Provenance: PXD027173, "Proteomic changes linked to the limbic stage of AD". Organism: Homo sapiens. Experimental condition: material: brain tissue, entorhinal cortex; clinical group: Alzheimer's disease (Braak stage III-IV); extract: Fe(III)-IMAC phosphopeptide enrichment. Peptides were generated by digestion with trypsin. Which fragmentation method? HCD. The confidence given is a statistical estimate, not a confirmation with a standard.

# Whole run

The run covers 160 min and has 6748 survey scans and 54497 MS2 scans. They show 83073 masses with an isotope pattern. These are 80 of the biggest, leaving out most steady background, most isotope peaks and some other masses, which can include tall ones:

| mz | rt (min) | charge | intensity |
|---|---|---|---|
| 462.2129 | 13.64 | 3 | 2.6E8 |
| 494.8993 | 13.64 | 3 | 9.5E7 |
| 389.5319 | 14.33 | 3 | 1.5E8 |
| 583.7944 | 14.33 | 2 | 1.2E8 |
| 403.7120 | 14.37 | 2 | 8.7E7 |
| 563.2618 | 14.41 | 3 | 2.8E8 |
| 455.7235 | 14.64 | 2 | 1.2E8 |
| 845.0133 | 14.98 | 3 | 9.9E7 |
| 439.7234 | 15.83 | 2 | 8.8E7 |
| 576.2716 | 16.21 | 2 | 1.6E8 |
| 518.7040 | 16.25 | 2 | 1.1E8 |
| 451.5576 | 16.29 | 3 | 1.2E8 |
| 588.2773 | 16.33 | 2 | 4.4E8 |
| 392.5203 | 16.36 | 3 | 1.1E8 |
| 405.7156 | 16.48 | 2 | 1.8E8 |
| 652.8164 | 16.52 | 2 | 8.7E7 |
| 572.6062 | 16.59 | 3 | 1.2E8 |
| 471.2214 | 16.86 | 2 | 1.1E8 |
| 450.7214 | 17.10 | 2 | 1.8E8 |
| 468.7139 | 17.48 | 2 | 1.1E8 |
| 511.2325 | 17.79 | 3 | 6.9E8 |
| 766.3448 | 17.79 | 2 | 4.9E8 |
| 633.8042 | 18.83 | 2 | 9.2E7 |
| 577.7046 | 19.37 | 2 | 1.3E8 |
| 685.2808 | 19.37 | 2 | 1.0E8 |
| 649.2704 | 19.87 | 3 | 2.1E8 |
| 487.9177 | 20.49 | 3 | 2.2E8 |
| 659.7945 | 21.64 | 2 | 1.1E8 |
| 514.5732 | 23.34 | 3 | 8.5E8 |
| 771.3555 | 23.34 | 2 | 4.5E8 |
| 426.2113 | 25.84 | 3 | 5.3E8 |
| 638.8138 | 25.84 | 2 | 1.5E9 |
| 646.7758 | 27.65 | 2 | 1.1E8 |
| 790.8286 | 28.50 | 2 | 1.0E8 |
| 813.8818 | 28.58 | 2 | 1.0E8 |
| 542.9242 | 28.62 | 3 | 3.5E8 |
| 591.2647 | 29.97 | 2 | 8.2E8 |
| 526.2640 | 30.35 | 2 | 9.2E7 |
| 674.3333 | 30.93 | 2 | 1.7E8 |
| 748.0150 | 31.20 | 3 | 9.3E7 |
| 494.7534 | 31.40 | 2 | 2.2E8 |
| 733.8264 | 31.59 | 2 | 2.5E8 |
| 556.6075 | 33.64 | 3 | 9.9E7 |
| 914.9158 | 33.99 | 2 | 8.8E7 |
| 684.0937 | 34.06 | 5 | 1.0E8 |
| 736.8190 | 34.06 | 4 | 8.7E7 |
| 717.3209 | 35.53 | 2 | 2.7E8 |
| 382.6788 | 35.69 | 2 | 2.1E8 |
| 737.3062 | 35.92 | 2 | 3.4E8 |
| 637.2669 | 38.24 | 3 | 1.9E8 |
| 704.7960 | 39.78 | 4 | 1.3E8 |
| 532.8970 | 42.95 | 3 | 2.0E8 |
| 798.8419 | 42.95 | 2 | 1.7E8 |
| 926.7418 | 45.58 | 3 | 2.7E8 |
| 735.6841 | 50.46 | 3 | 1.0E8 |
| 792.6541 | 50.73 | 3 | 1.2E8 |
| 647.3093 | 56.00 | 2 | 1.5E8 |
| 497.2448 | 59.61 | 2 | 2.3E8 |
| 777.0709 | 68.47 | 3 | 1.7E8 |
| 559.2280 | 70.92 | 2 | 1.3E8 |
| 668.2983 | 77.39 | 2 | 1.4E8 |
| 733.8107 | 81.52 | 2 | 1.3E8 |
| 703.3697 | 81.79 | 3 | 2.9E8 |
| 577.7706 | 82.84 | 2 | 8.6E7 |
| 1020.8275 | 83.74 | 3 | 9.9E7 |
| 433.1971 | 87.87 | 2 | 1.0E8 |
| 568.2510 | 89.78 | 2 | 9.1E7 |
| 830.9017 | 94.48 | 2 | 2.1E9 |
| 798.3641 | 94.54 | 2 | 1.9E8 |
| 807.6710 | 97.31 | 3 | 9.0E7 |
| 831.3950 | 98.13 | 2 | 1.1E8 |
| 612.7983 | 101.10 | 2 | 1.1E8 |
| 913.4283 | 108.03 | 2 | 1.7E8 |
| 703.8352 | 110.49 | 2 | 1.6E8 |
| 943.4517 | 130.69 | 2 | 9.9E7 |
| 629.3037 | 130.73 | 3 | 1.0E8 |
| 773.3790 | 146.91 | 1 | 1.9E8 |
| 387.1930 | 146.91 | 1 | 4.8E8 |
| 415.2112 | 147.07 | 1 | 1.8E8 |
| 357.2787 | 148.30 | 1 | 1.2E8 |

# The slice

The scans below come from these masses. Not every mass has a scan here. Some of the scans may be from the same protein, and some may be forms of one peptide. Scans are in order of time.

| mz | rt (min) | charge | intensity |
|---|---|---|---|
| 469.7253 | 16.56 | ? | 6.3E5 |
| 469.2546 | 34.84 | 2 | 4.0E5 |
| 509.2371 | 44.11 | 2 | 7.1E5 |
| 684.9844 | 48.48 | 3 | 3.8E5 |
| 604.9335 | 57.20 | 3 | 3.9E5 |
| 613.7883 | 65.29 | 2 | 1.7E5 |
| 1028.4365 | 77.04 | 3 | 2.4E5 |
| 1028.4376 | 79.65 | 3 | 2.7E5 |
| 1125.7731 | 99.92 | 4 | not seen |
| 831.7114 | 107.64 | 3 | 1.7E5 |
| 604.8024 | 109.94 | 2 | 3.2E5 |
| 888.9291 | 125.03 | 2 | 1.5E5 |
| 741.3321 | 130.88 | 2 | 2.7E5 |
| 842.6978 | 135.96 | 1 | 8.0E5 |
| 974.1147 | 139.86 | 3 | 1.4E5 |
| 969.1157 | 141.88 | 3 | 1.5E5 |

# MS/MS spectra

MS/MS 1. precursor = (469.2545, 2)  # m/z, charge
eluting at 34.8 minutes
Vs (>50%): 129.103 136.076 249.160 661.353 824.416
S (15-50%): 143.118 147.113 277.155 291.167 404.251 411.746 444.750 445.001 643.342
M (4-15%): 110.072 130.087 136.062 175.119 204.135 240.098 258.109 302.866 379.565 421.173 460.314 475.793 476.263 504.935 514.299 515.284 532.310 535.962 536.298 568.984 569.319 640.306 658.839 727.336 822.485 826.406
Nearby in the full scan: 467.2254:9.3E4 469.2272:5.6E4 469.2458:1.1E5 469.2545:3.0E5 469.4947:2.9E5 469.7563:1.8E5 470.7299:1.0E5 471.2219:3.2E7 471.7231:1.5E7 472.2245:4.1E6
Match: LYEQLSGK 99%
What each peak is:
m/z 129.103: y(1)-H2O+
m/z 130.087: y(1)-NH3+
m/z 136.076: imm(Y)
m/z 147.113: y(1)+
m/z 204.135: y(2)+
m/z 240.098: internal EQ-H2O
m/z 249.160: a(2)+
m/z 258.109: internal EQ
m/z 277.155: b(2)+
m/z 291.167: y(3)+
m/z 404.251: y(4)+
m/z 421.173: internal YEQ
m/z 514.299: y(5)-H2O+
m/z 515.284: y(5)-NH3+
m/z 532.310: y(5)+
m/z 643.342: y(6)-H2O+
m/z 661.353: y(6)+
m/z 824.416: y(7)+

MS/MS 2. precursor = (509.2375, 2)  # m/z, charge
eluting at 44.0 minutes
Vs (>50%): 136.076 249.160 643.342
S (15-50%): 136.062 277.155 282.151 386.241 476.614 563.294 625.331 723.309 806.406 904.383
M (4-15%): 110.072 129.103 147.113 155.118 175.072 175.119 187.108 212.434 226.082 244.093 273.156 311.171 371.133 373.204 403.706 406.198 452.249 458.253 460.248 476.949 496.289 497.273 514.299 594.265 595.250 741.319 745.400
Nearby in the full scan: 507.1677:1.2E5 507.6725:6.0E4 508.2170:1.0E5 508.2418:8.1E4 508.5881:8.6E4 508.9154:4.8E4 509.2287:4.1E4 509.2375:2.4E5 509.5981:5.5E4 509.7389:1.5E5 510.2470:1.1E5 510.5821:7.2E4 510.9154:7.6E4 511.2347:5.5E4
Relative to scan 1, this peptide measures about 79.97 Da heavier. The peaks in common include scan 1's b(2)+ and y(1)+. Moved by the same mass: scan 1's y(3)+ to 371.133, y(6)+ to 741.319, y(7)+ to 904.383.
Match: LYEQLS[Phospho]GK 99%
What each peak is:
m/z 129.103: y(1)-H2O+
m/z 136.076: imm(Y)
m/z 147.113: y(1)+
m/z 187.108: y(2)-NH3+
m/z 249.160: a(2)+
m/z 273.156: y(3)-H3PO4+
m/z 277.155: b(2)+
m/z 371.133: y(3)+
m/z 386.241: y(4)-H3PO4+
m/z 403.706: y(7)-H3PO4++
m/z 406.198: b(3)+
m/z 460.248: parent-H3PO4++
m/z 514.299: y(5)-H3PO4+
m/z 594.265: y(5)-H2O+
m/z 595.250: y(5)-NH3+
m/z 643.342: y(6)-H3PO4+
m/z 723.309: y(6)-H2O+
m/z 741.319: y(6)+
m/z 806.406: y(7)-H3PO4+
m/z 904.383: y(7)+

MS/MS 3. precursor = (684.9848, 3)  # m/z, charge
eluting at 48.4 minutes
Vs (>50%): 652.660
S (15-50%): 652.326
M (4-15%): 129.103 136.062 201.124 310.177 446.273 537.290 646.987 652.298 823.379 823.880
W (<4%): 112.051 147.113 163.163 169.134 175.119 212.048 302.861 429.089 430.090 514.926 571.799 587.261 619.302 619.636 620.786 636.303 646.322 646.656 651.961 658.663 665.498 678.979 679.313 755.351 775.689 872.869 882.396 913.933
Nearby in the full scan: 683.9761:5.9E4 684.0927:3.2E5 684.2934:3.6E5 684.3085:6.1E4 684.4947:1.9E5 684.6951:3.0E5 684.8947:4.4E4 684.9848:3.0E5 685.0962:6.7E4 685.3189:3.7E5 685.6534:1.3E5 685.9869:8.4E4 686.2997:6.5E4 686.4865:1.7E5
Match: VPTDREDS[Phospho]QRIDDLSAR 90%
What each peak is:
m/z 169.134: a(2)+
m/z 175.119: y(1)+
m/z 446.273: y(4)+
m/z 537.290: y(9)++
m/z 571.799: y(10)-H3PO4++
m/z 620.786: y(10)++
m/z 651.961: y(16)+++
m/z 652.298: y(16)+++ isotope
m/z 652.326: parent-H3PO4+++
m/z 652.660: parent-H3PO4+++ isotope
m/z 678.979: parent-H2O+++
m/z 679.313: parent-NH3+++
m/z 755.351: b(13)-H3PO4++
m/z 882.396: b(8)-H3PO4+

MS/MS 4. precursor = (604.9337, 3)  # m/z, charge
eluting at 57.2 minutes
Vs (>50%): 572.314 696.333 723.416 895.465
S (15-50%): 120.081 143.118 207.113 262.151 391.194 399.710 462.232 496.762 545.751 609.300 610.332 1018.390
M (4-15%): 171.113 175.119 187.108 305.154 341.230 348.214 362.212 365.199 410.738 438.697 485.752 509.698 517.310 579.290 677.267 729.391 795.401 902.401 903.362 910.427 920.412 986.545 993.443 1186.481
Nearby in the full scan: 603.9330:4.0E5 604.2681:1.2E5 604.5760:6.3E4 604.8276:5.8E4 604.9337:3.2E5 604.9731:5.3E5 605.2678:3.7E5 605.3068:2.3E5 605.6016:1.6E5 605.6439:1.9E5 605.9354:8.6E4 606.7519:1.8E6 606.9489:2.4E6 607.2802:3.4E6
Match: AVTHTS[Phospho]PEDVSFAESR 75%; else AVTHT[Phospho]SPEDVSFAESR 10%; else AVT[Phospho]HTSPEDVSFAESR 10%
What each peak is (best match):
m/z 120.081: imm(F)
m/z 143.118: a(2)+
m/z 171.113: b(2)+
m/z 175.119: y(1)+
m/z 187.108: internal VS
m/z 262.151: y(2)+
m/z 305.154: y(5)++
m/z 391.194: y(3)+
m/z 462.232: y(4)+
m/z 509.698: b(9)++
m/z 579.290: b(6)-H3PO4+
m/z 609.300: y(5)+
m/z 677.267: b(6)+
m/z 696.333: y(6)+
m/z 795.401: y(7)+
m/z 903.362: b(8)+
m/z 910.427: y(8)+
m/z 920.412: b(9)-H3PO4+
m/z 1018.390: b(9)+
m/z 1186.481: b(11)-H2O+

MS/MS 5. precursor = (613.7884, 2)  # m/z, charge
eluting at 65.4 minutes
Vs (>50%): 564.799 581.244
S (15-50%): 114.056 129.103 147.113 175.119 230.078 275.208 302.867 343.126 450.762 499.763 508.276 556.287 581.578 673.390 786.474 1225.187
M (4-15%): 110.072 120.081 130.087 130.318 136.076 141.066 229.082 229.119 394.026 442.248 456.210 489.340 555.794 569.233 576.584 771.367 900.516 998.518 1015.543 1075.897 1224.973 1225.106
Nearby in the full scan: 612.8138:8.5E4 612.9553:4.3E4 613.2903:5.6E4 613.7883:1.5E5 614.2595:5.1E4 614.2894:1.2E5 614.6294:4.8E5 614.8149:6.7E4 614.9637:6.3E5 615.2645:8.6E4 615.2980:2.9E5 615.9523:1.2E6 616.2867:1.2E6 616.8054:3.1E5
Match: [Acetyl]-ADNLS[Phospho]DTLKK 95%
What each peak is:
m/z 114.056: b(1)+
m/z 129.103: y(1)-H2O+
m/z 130.087: y(1)-NH3+
m/z 147.113: y(1)+
m/z 229.082: b(2)+
m/z 230.078: internal DN
m/z 275.208: y(2)+
m/z 343.126: b(3)+
m/z 450.762: y(8)-H3PO4++
m/z 456.210: b(4)+
m/z 489.340: y(4)+
m/z 508.276: y(9)-H3PO4++
m/z 564.799: parent-H3PO4++
m/z 673.390: y(6)-H3PO4+
m/z 771.367: y(6)+
m/z 786.474: y(7)-H3PO4+
m/z 900.516: y(8)-H3PO4+
m/z 1015.543: y(9)-H3PO4+

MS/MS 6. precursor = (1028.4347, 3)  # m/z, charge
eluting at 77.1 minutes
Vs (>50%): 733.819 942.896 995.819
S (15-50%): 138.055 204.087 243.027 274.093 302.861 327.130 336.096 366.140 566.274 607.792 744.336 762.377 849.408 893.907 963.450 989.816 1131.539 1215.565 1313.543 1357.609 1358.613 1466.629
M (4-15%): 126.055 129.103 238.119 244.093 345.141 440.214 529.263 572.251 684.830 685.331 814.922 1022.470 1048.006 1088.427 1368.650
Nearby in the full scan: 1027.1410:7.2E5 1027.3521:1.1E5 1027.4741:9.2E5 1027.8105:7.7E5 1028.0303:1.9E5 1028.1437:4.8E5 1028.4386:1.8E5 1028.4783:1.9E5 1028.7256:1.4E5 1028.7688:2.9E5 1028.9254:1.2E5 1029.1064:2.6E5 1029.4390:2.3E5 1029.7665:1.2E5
Match: DQTIALEEC[Carbamidomethyl]NQEGEPGT[Phospho]PANSPSSTSQR 90%
What each peak is:
m/z 244.093: b(2)+
m/z 327.130: b(3)-H2O+
m/z 336.096: internal PGT[Phospho]
m/z 345.141: b(3)+
m/z 440.214: b(4)-H2O+
m/z 529.263: b(5)+
m/z 566.274: y(11)++
m/z 607.792: y(12)-H3PO4++
m/z 684.830: y(14)-H3PO4++
m/z 685.331: y(14)-H3PO4++ isotope
m/z 733.819: y(14)++
m/z 762.377: y(7)+
m/z 849.408: y(8)+
m/z 963.450: y(9)+
m/z 1131.539: y(11)+
m/z 1313.543: y(24)++
m/z 1368.650: y(14)-H3PO4+
m/z 1466.629: y(14)+

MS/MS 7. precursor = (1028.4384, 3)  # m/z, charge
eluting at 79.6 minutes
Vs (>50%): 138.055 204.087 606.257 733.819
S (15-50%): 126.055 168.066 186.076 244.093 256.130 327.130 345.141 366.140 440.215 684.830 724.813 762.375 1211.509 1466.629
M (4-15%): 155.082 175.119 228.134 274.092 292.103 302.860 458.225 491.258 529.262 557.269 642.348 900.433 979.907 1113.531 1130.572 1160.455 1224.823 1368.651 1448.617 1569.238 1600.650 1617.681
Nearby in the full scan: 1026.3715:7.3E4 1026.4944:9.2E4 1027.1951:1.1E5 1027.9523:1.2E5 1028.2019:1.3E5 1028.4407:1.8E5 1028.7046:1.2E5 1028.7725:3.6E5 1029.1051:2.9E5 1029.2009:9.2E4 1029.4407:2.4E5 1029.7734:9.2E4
Same precursor as scan 6, but 3 min later. A modification may sit on another residue here, which would move the fragments between the two sites. Recurring here: that scan's b(2)+, b(3)+, b(5)+, y(7)+, y(14)+ and y(14)++.
Match: DQTIALEEC[Carbamidomethyl]NQEGEPGTPANS[Phospho]PSSTSQR 90%
What each peak is:
m/z 155.082: internal PG
m/z 175.119: y(1)+
m/z 244.093: b(2)+
m/z 256.130: internal PGT
m/z 327.130: b(3)-H2O+
m/z 345.141: b(3)+
m/z 440.215: b(4)-H2O+
m/z 458.225: b(4)+
m/z 491.258: y(4)+
m/z 529.262: b(5)+
m/z 557.269: y(11)-H3PO4++
m/z 606.257: y(11)++
m/z 642.348: b(6)+
m/z 684.830: y(14)-H3PO4++
m/z 724.813: y(14)-H2O++
m/z 733.819: y(14)++
m/z 762.375: y(7)+
m/z 900.433: b(8)+
m/z 1113.531: y(11)-H3PO4+
m/z 1211.509: y(11)+
m/z 1368.651: y(14)-H3PO4+
m/z 1448.617: y(14)-H2O+
m/z 1466.629: y(14)+
m/z 1600.650: b(14)-NH3+
m/z 1617.681: b(14)+

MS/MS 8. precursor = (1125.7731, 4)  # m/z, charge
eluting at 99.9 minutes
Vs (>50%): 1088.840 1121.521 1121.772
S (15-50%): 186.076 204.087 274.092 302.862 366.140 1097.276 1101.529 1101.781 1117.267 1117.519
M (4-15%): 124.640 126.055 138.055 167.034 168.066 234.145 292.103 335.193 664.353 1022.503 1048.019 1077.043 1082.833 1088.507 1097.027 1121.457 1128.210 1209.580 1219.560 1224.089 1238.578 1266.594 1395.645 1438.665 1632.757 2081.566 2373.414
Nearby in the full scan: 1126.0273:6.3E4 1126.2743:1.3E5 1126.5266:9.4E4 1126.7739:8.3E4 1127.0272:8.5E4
Match: EQS[Phospho]LKETLVEPGSFSQQN[Deamidated]GEHPKPALDTGYETEQDTITSK 55%
What each peak is:
m/z 234.145: y(2)+
m/z 335.193: y(3)+
m/z 664.353: y(6)+
m/z 1022.503: y(9)+
m/z 1088.507: y(30)+++
m/z 1121.521: parent-NH3++++
m/z 1121.772: parent-NH3++++ isotope
m/z 1219.560: b(10)-H2O+
m/z 1266.594: y(23)++

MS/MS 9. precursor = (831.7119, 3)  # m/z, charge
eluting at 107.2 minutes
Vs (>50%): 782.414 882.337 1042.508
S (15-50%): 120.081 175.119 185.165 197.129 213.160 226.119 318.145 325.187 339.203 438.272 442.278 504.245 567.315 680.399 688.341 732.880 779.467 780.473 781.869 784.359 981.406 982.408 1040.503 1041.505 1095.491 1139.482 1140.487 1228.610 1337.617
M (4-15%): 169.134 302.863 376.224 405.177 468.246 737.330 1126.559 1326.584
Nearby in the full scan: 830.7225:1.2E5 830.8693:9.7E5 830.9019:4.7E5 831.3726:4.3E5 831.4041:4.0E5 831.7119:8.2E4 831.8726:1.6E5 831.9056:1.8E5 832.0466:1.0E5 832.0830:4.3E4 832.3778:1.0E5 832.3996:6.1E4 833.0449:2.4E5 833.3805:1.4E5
Match: no reliable match

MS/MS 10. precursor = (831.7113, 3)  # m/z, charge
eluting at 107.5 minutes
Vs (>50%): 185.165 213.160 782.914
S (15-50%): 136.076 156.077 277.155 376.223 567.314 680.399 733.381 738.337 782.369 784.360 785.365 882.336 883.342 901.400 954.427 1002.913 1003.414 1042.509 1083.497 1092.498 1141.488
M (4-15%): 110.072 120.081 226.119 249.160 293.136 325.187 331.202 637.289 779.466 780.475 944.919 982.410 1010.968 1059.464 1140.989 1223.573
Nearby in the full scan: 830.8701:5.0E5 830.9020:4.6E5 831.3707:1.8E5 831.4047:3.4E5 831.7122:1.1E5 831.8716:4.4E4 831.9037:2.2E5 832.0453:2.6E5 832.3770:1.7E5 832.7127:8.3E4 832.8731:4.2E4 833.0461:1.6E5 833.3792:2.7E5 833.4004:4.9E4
Match: VLYLSAFTS[Phospho]KDEGTYTC[Carbamidomethyl]ALHH 45%; else VLYLSAFT[Phospho]SKDEGTYTC[Carbamidomethyl]ALHH 20%; else VLYLS[Phospho]AFTSKDEGTYTC[Carbamidomethyl]ALHH 20%
What each peak is (best match):
m/z 110.072: imm(H)
m/z 120.081: imm(F)
m/z 136.076: imm(Y)
m/z 156.077: y(1)+
m/z 185.165: a(2)+
m/z 213.160: b(2)+
m/z 249.160: internal LY-CO
m/z 277.155: internal LY
m/z 293.136: y(2)+
m/z 376.223: b(3)+
m/z 637.289: y(5)+
m/z 738.337: y(6)+
m/z 901.400: y(7)+
m/z 1002.913: y(17)++
m/z 1003.414: y(17)++ isotope
m/z 1059.464: y(9)+
m/z 1140.989: y(19)++
m/z 1141.488: y(19)++ isotope

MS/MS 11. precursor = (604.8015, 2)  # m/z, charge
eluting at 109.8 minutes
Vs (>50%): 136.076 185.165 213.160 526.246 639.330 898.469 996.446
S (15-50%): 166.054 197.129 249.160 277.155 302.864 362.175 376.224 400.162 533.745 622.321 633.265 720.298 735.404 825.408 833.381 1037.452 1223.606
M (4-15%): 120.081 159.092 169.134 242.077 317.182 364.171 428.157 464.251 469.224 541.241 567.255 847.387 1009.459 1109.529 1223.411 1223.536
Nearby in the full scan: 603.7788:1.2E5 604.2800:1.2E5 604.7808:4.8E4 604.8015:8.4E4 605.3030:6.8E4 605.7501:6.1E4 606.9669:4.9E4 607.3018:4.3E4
Match: VLYLSAFTS[Phospho]K 85%; else VLYLSAFT[Phospho]SK 15%
What each peak is (best match):
m/z 120.081: imm(F)
m/z 136.076: imm(Y)
m/z 185.165: a(2)+
m/z 213.160: b(2)+
m/z 249.160: internal LY-CO
m/z 277.155: internal LY
m/z 317.182: y(3)-H3PO4+
m/z 376.224: b(3)+
m/z 464.251: y(4)-H3PO4+
m/z 622.321: y(6)-H3PO4+
m/z 633.265: y(5)+
m/z 720.298: y(6)+
m/z 735.404: y(7)-H3PO4+
m/z 833.381: y(7)+
m/z 898.469: y(8)-H3PO4+
m/z 996.446: y(8)+
m/z 1109.529: y(9)+

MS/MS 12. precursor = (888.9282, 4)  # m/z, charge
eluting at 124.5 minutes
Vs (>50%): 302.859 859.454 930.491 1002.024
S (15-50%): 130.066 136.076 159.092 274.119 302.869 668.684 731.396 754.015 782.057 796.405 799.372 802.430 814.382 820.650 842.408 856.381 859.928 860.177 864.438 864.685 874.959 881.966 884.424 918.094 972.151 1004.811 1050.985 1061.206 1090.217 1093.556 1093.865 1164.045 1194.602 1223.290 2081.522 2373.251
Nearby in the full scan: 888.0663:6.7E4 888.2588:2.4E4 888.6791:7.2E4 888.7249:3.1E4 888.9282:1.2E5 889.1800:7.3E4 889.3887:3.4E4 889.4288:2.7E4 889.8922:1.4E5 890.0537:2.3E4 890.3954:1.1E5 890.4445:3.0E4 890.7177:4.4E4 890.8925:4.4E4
Match: WSGPLS[Phospho]LQEVDEQPQHPLHVTYAGAAVDELGK as its M+1 isotope 80%; else WS[Phospho]GPLSLQEVDEQPQHPLHVTYAGAAVDELGK as its M+1 isotope 5%
What each peak is (best match):
m/z 136.076: imm(Y)
m/z 159.092: imm(W)
m/z 274.119: b(2)+
m/z 731.396: y(7)+
m/z 802.430: y(8)+
m/z 859.454: y(9)+
m/z 884.424: parent-NH3++++
m/z 930.491: y(10)+
m/z 1002.024: y(19)++
m/z 1093.556: y(11)+
m/z 1194.602: y(12)+

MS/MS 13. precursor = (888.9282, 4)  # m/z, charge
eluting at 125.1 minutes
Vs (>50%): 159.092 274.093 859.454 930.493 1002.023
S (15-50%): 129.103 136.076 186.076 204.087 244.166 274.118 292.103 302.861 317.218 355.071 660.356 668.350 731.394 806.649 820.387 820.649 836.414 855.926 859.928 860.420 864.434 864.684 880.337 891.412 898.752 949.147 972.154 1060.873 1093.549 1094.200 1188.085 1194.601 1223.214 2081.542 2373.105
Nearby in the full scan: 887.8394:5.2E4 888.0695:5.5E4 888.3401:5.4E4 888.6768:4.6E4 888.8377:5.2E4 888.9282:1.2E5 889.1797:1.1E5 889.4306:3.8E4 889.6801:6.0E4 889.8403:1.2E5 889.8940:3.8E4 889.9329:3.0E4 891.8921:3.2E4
Match: WSGPLS[Phospho]LQEVDEQPQHPLHVTYAGAAVDELGK as its M+1 isotope 80%; else WS[Phospho]GPLSLQEVDEQPQHPLHVTYAGAAVDELGK as its M+1 isotope 5%
What each peak is (best match):
m/z 129.103: y(1)-H2O+
m/z 136.076: imm(Y)
m/z 159.092: imm(W)
m/z 274.118: b(2)+
m/z 317.218: y(3)+
m/z 660.356: y(6)+
m/z 668.350: y(19)+++
m/z 731.394: y(7)+
m/z 820.387: b(21)+++
m/z 859.454: y(9)+
m/z 930.493: y(10)+
m/z 1002.023: y(19)++
m/z 1093.549: y(11)+
m/z 1188.085: y(22)++
m/z 1194.601: y(12)+

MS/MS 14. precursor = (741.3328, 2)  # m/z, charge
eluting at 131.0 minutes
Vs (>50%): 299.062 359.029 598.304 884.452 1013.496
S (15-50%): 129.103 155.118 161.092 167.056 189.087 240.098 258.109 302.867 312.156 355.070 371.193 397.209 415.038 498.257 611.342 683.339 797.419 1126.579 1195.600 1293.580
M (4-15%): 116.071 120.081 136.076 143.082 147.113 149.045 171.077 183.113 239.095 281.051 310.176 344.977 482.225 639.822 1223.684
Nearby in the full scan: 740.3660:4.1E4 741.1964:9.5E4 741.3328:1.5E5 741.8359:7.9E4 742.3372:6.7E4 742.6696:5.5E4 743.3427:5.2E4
Match: STS[Phospho]LESWLTSYK 99%
What each peak is:
m/z 129.103: y(1)-H2O+
m/z 136.076: imm(Y)
m/z 147.113: y(1)+
m/z 161.092: a(2)+
m/z 171.077: b(2)-H2O+
m/z 189.087: b(2)+
m/z 258.109: b(3)-H3PO4+
m/z 310.176: y(2)+
m/z 371.193: b(4)-H3PO4+
m/z 397.209: y(3)+
m/z 498.257: y(4)+
m/z 598.304: y(10)-H3PO4++
m/z 611.342: y(5)+
m/z 797.419: y(6)+
m/z 884.452: y(7)+
m/z 1013.496: y(8)+
m/z 1126.579: y(9)+
m/z 1195.600: y(10)-H3PO4+
m/z 1293.580: y(10)+

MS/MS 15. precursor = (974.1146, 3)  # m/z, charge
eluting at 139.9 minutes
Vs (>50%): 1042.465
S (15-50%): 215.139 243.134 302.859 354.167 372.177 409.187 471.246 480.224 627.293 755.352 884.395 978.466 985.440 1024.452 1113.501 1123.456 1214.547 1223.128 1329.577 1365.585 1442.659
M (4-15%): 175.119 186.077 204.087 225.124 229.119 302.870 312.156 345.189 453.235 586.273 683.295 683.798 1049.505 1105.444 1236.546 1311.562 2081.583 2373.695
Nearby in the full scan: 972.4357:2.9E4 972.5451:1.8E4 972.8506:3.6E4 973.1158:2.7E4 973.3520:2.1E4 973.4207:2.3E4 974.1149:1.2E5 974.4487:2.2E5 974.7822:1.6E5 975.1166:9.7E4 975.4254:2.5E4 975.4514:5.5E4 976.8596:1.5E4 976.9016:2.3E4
Match: EIEVDSS[Phospho]PSVLEILDTAGTEQFASM[Oxidation]R 80%; else EIEVDS[Phospho]SPSVLEILDTAGTEQFASM[Oxidation]R 10%
What each peak is (best match):
m/z 175.119: y(1)+
m/z 215.139: a(2)+
m/z 225.124: b(2)-H2O+
m/z 229.119: internal EV
m/z 243.134: b(2)+
m/z 345.189: y(3)-CH4SO+
m/z 354.167: b(3)-H2O+
m/z 372.177: b(3)+
m/z 409.187: y(3)+
m/z 453.235: b(4)-H2O+
m/z 471.246: b(4)+
m/z 480.224: y(4)+
m/z 586.273: b(5)+
m/z 627.293: y(5)+
m/z 755.352: y(6)+
m/z 884.395: y(7)+
m/z 978.466: y(9)-CH4SO+
m/z 985.440: y(8)+
m/z 1024.452: y(9)-H2O+
m/z 1042.465: y(9)+
m/z 1049.505: y(10)-CH4SO+
m/z 1105.444: b(10)-H2O+
m/z 1113.501: y(10)+
m/z 1123.456: b(10)+
m/z 1214.547: y(11)+
m/z 1236.546: b(11)+
m/z 1311.562: y(12)-H2O+
m/z 1329.577: y(12)+
m/z 1365.585: b(12)+
m/z 1442.659: y(13)+

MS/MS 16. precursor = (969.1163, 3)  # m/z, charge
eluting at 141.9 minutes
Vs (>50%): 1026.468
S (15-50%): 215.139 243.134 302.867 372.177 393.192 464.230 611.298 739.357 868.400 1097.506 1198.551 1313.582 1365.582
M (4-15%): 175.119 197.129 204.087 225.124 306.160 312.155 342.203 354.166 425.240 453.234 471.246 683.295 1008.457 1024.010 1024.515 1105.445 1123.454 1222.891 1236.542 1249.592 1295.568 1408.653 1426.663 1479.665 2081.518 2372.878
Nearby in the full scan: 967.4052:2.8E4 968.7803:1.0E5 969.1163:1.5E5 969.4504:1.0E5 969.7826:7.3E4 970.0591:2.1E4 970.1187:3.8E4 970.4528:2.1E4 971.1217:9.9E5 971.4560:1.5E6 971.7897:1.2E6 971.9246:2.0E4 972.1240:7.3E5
Match: EIEVDSS[Phospho]PSVLEILDTAGTEQFASMR as its M+1 isotope 50%; else EIEVDSSPS[Phospho]VLEILDTAGTEQFASMR as its M+1 isotope 35%; else EIEVDS[Phospho]SPSVLEILDTAGTEQFASMR as its M+1 isotope 10%
What each peak is (best match):
m/z 175.119: y(1)+
m/z 215.139: a(2)+
m/z 225.124: b(2)-H2O+
m/z 243.134: b(2)+
m/z 306.160: y(2)+
m/z 342.203: internal IEV
m/z 354.166: b(3)-H2O+
m/z 372.177: b(3)+
m/z 393.192: y(3)+
m/z 453.234: b(4)-H2O+
m/z 464.230: y(4)+
m/z 471.246: b(4)+
m/z 611.298: y(5)+
m/z 739.357: y(6)+
m/z 868.400: y(7)+
m/z 1008.457: y(9)-H2O+
m/z 1024.010: y(19)-H2O++
m/z 1024.515: y(19)-NH3++
m/z 1026.468: y(9)+
m/z 1097.506: y(10)+
m/z 1105.445: b(10)-H2O+
m/z 1123.454: b(10)+
m/z 1198.551: y(11)+
m/z 1236.542: b(11)+
m/z 1295.568: y(12)-H2O+
m/z 1313.582: y(12)+
m/z 1365.582: b(12)+
m/z 1408.653: y(13)-H2O+
m/z 1426.663: y(13)+

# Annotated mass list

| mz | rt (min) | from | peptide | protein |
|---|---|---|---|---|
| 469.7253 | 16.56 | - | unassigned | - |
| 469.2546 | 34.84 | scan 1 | LYEQLSGK | PEBP1 |
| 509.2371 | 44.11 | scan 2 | LYEQLS[Phospho]GK | PEBP1 |
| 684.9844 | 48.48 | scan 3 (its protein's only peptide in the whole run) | VPTDREDS[Phospho]QRIDDLSAR | SEMA4D (rests on one peptide) |
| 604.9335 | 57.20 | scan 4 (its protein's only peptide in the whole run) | AVTHTS[Phospho]PEDVSFAESR (site uncertain) | TBCD (rests on one peptide) |
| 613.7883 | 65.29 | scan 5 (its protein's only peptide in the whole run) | [Acetyl]-ADNLS[Phospho]DTLKK | RAP1GDS1 (or a close relative) (rests on one peptide) |
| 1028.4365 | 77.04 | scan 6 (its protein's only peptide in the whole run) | DQTIALEEC[Carbamidomethyl]NQEGEPGT[Phospho]PANSPSSTSQR | IGSF1 (rests on one peptide) |
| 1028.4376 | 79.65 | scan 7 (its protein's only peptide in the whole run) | DQTIALEEC[Carbamidomethyl]NQEGEPGTPANS[Phospho]PSSTSQR | IGSF1 (rests on one peptide) |
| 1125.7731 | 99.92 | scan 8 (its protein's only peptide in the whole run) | EQS[Phospho]LKETLVEPGSFSQQN[Deamidated]GEHPKPALDTGYETEQDTITSK (uncertain) | SEMA4D, if the peptide is right (rests on one peptide) |
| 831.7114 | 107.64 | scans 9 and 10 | VLYLSAFTS[Phospho]KDEGTYTC[Carbamidomethyl]ALHH (site uncertain) | THY1 |
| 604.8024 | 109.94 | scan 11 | VLYLSAFTS[Phospho]K (site uncertain) | THY1 |
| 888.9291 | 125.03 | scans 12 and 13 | WSGPLS[Phospho]LQEVDEQPQHPLHVTYAGAAVDELGK as its M+1 isotope (site uncertain) | PEBP1 |
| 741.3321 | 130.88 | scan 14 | STS[Phospho]LESWLTSYK | AKAP6 |
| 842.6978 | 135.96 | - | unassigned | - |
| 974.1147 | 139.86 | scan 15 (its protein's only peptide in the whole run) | EIEVDSS[Phospho]PSVLEILDTAGTEQFASM[Oxidation]R (site uncertain) | RAP2B (or a close relative) (rests on one peptide) |
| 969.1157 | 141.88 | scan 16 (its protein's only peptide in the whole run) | EIEVDSS[Phospho]PSVLEILDTAGTEQFASMR as its M+1 isotope (site uncertain) | RAP2B (or a close relative) (rests on one peptide) |

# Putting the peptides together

- Scans 1, 2, 12 and 13: 2 peptides of Phosphatidylethanolamine-binding protein 1 (PEBP1, P30086). These scans cover residues 8-39 and 180-187 of its 187 residues.
- Scans 10 and 11: 2 peptides of Thy-1 membrane glycoprotein (THY1, P04216). These scans cover residues 88-108 of its 161 residues.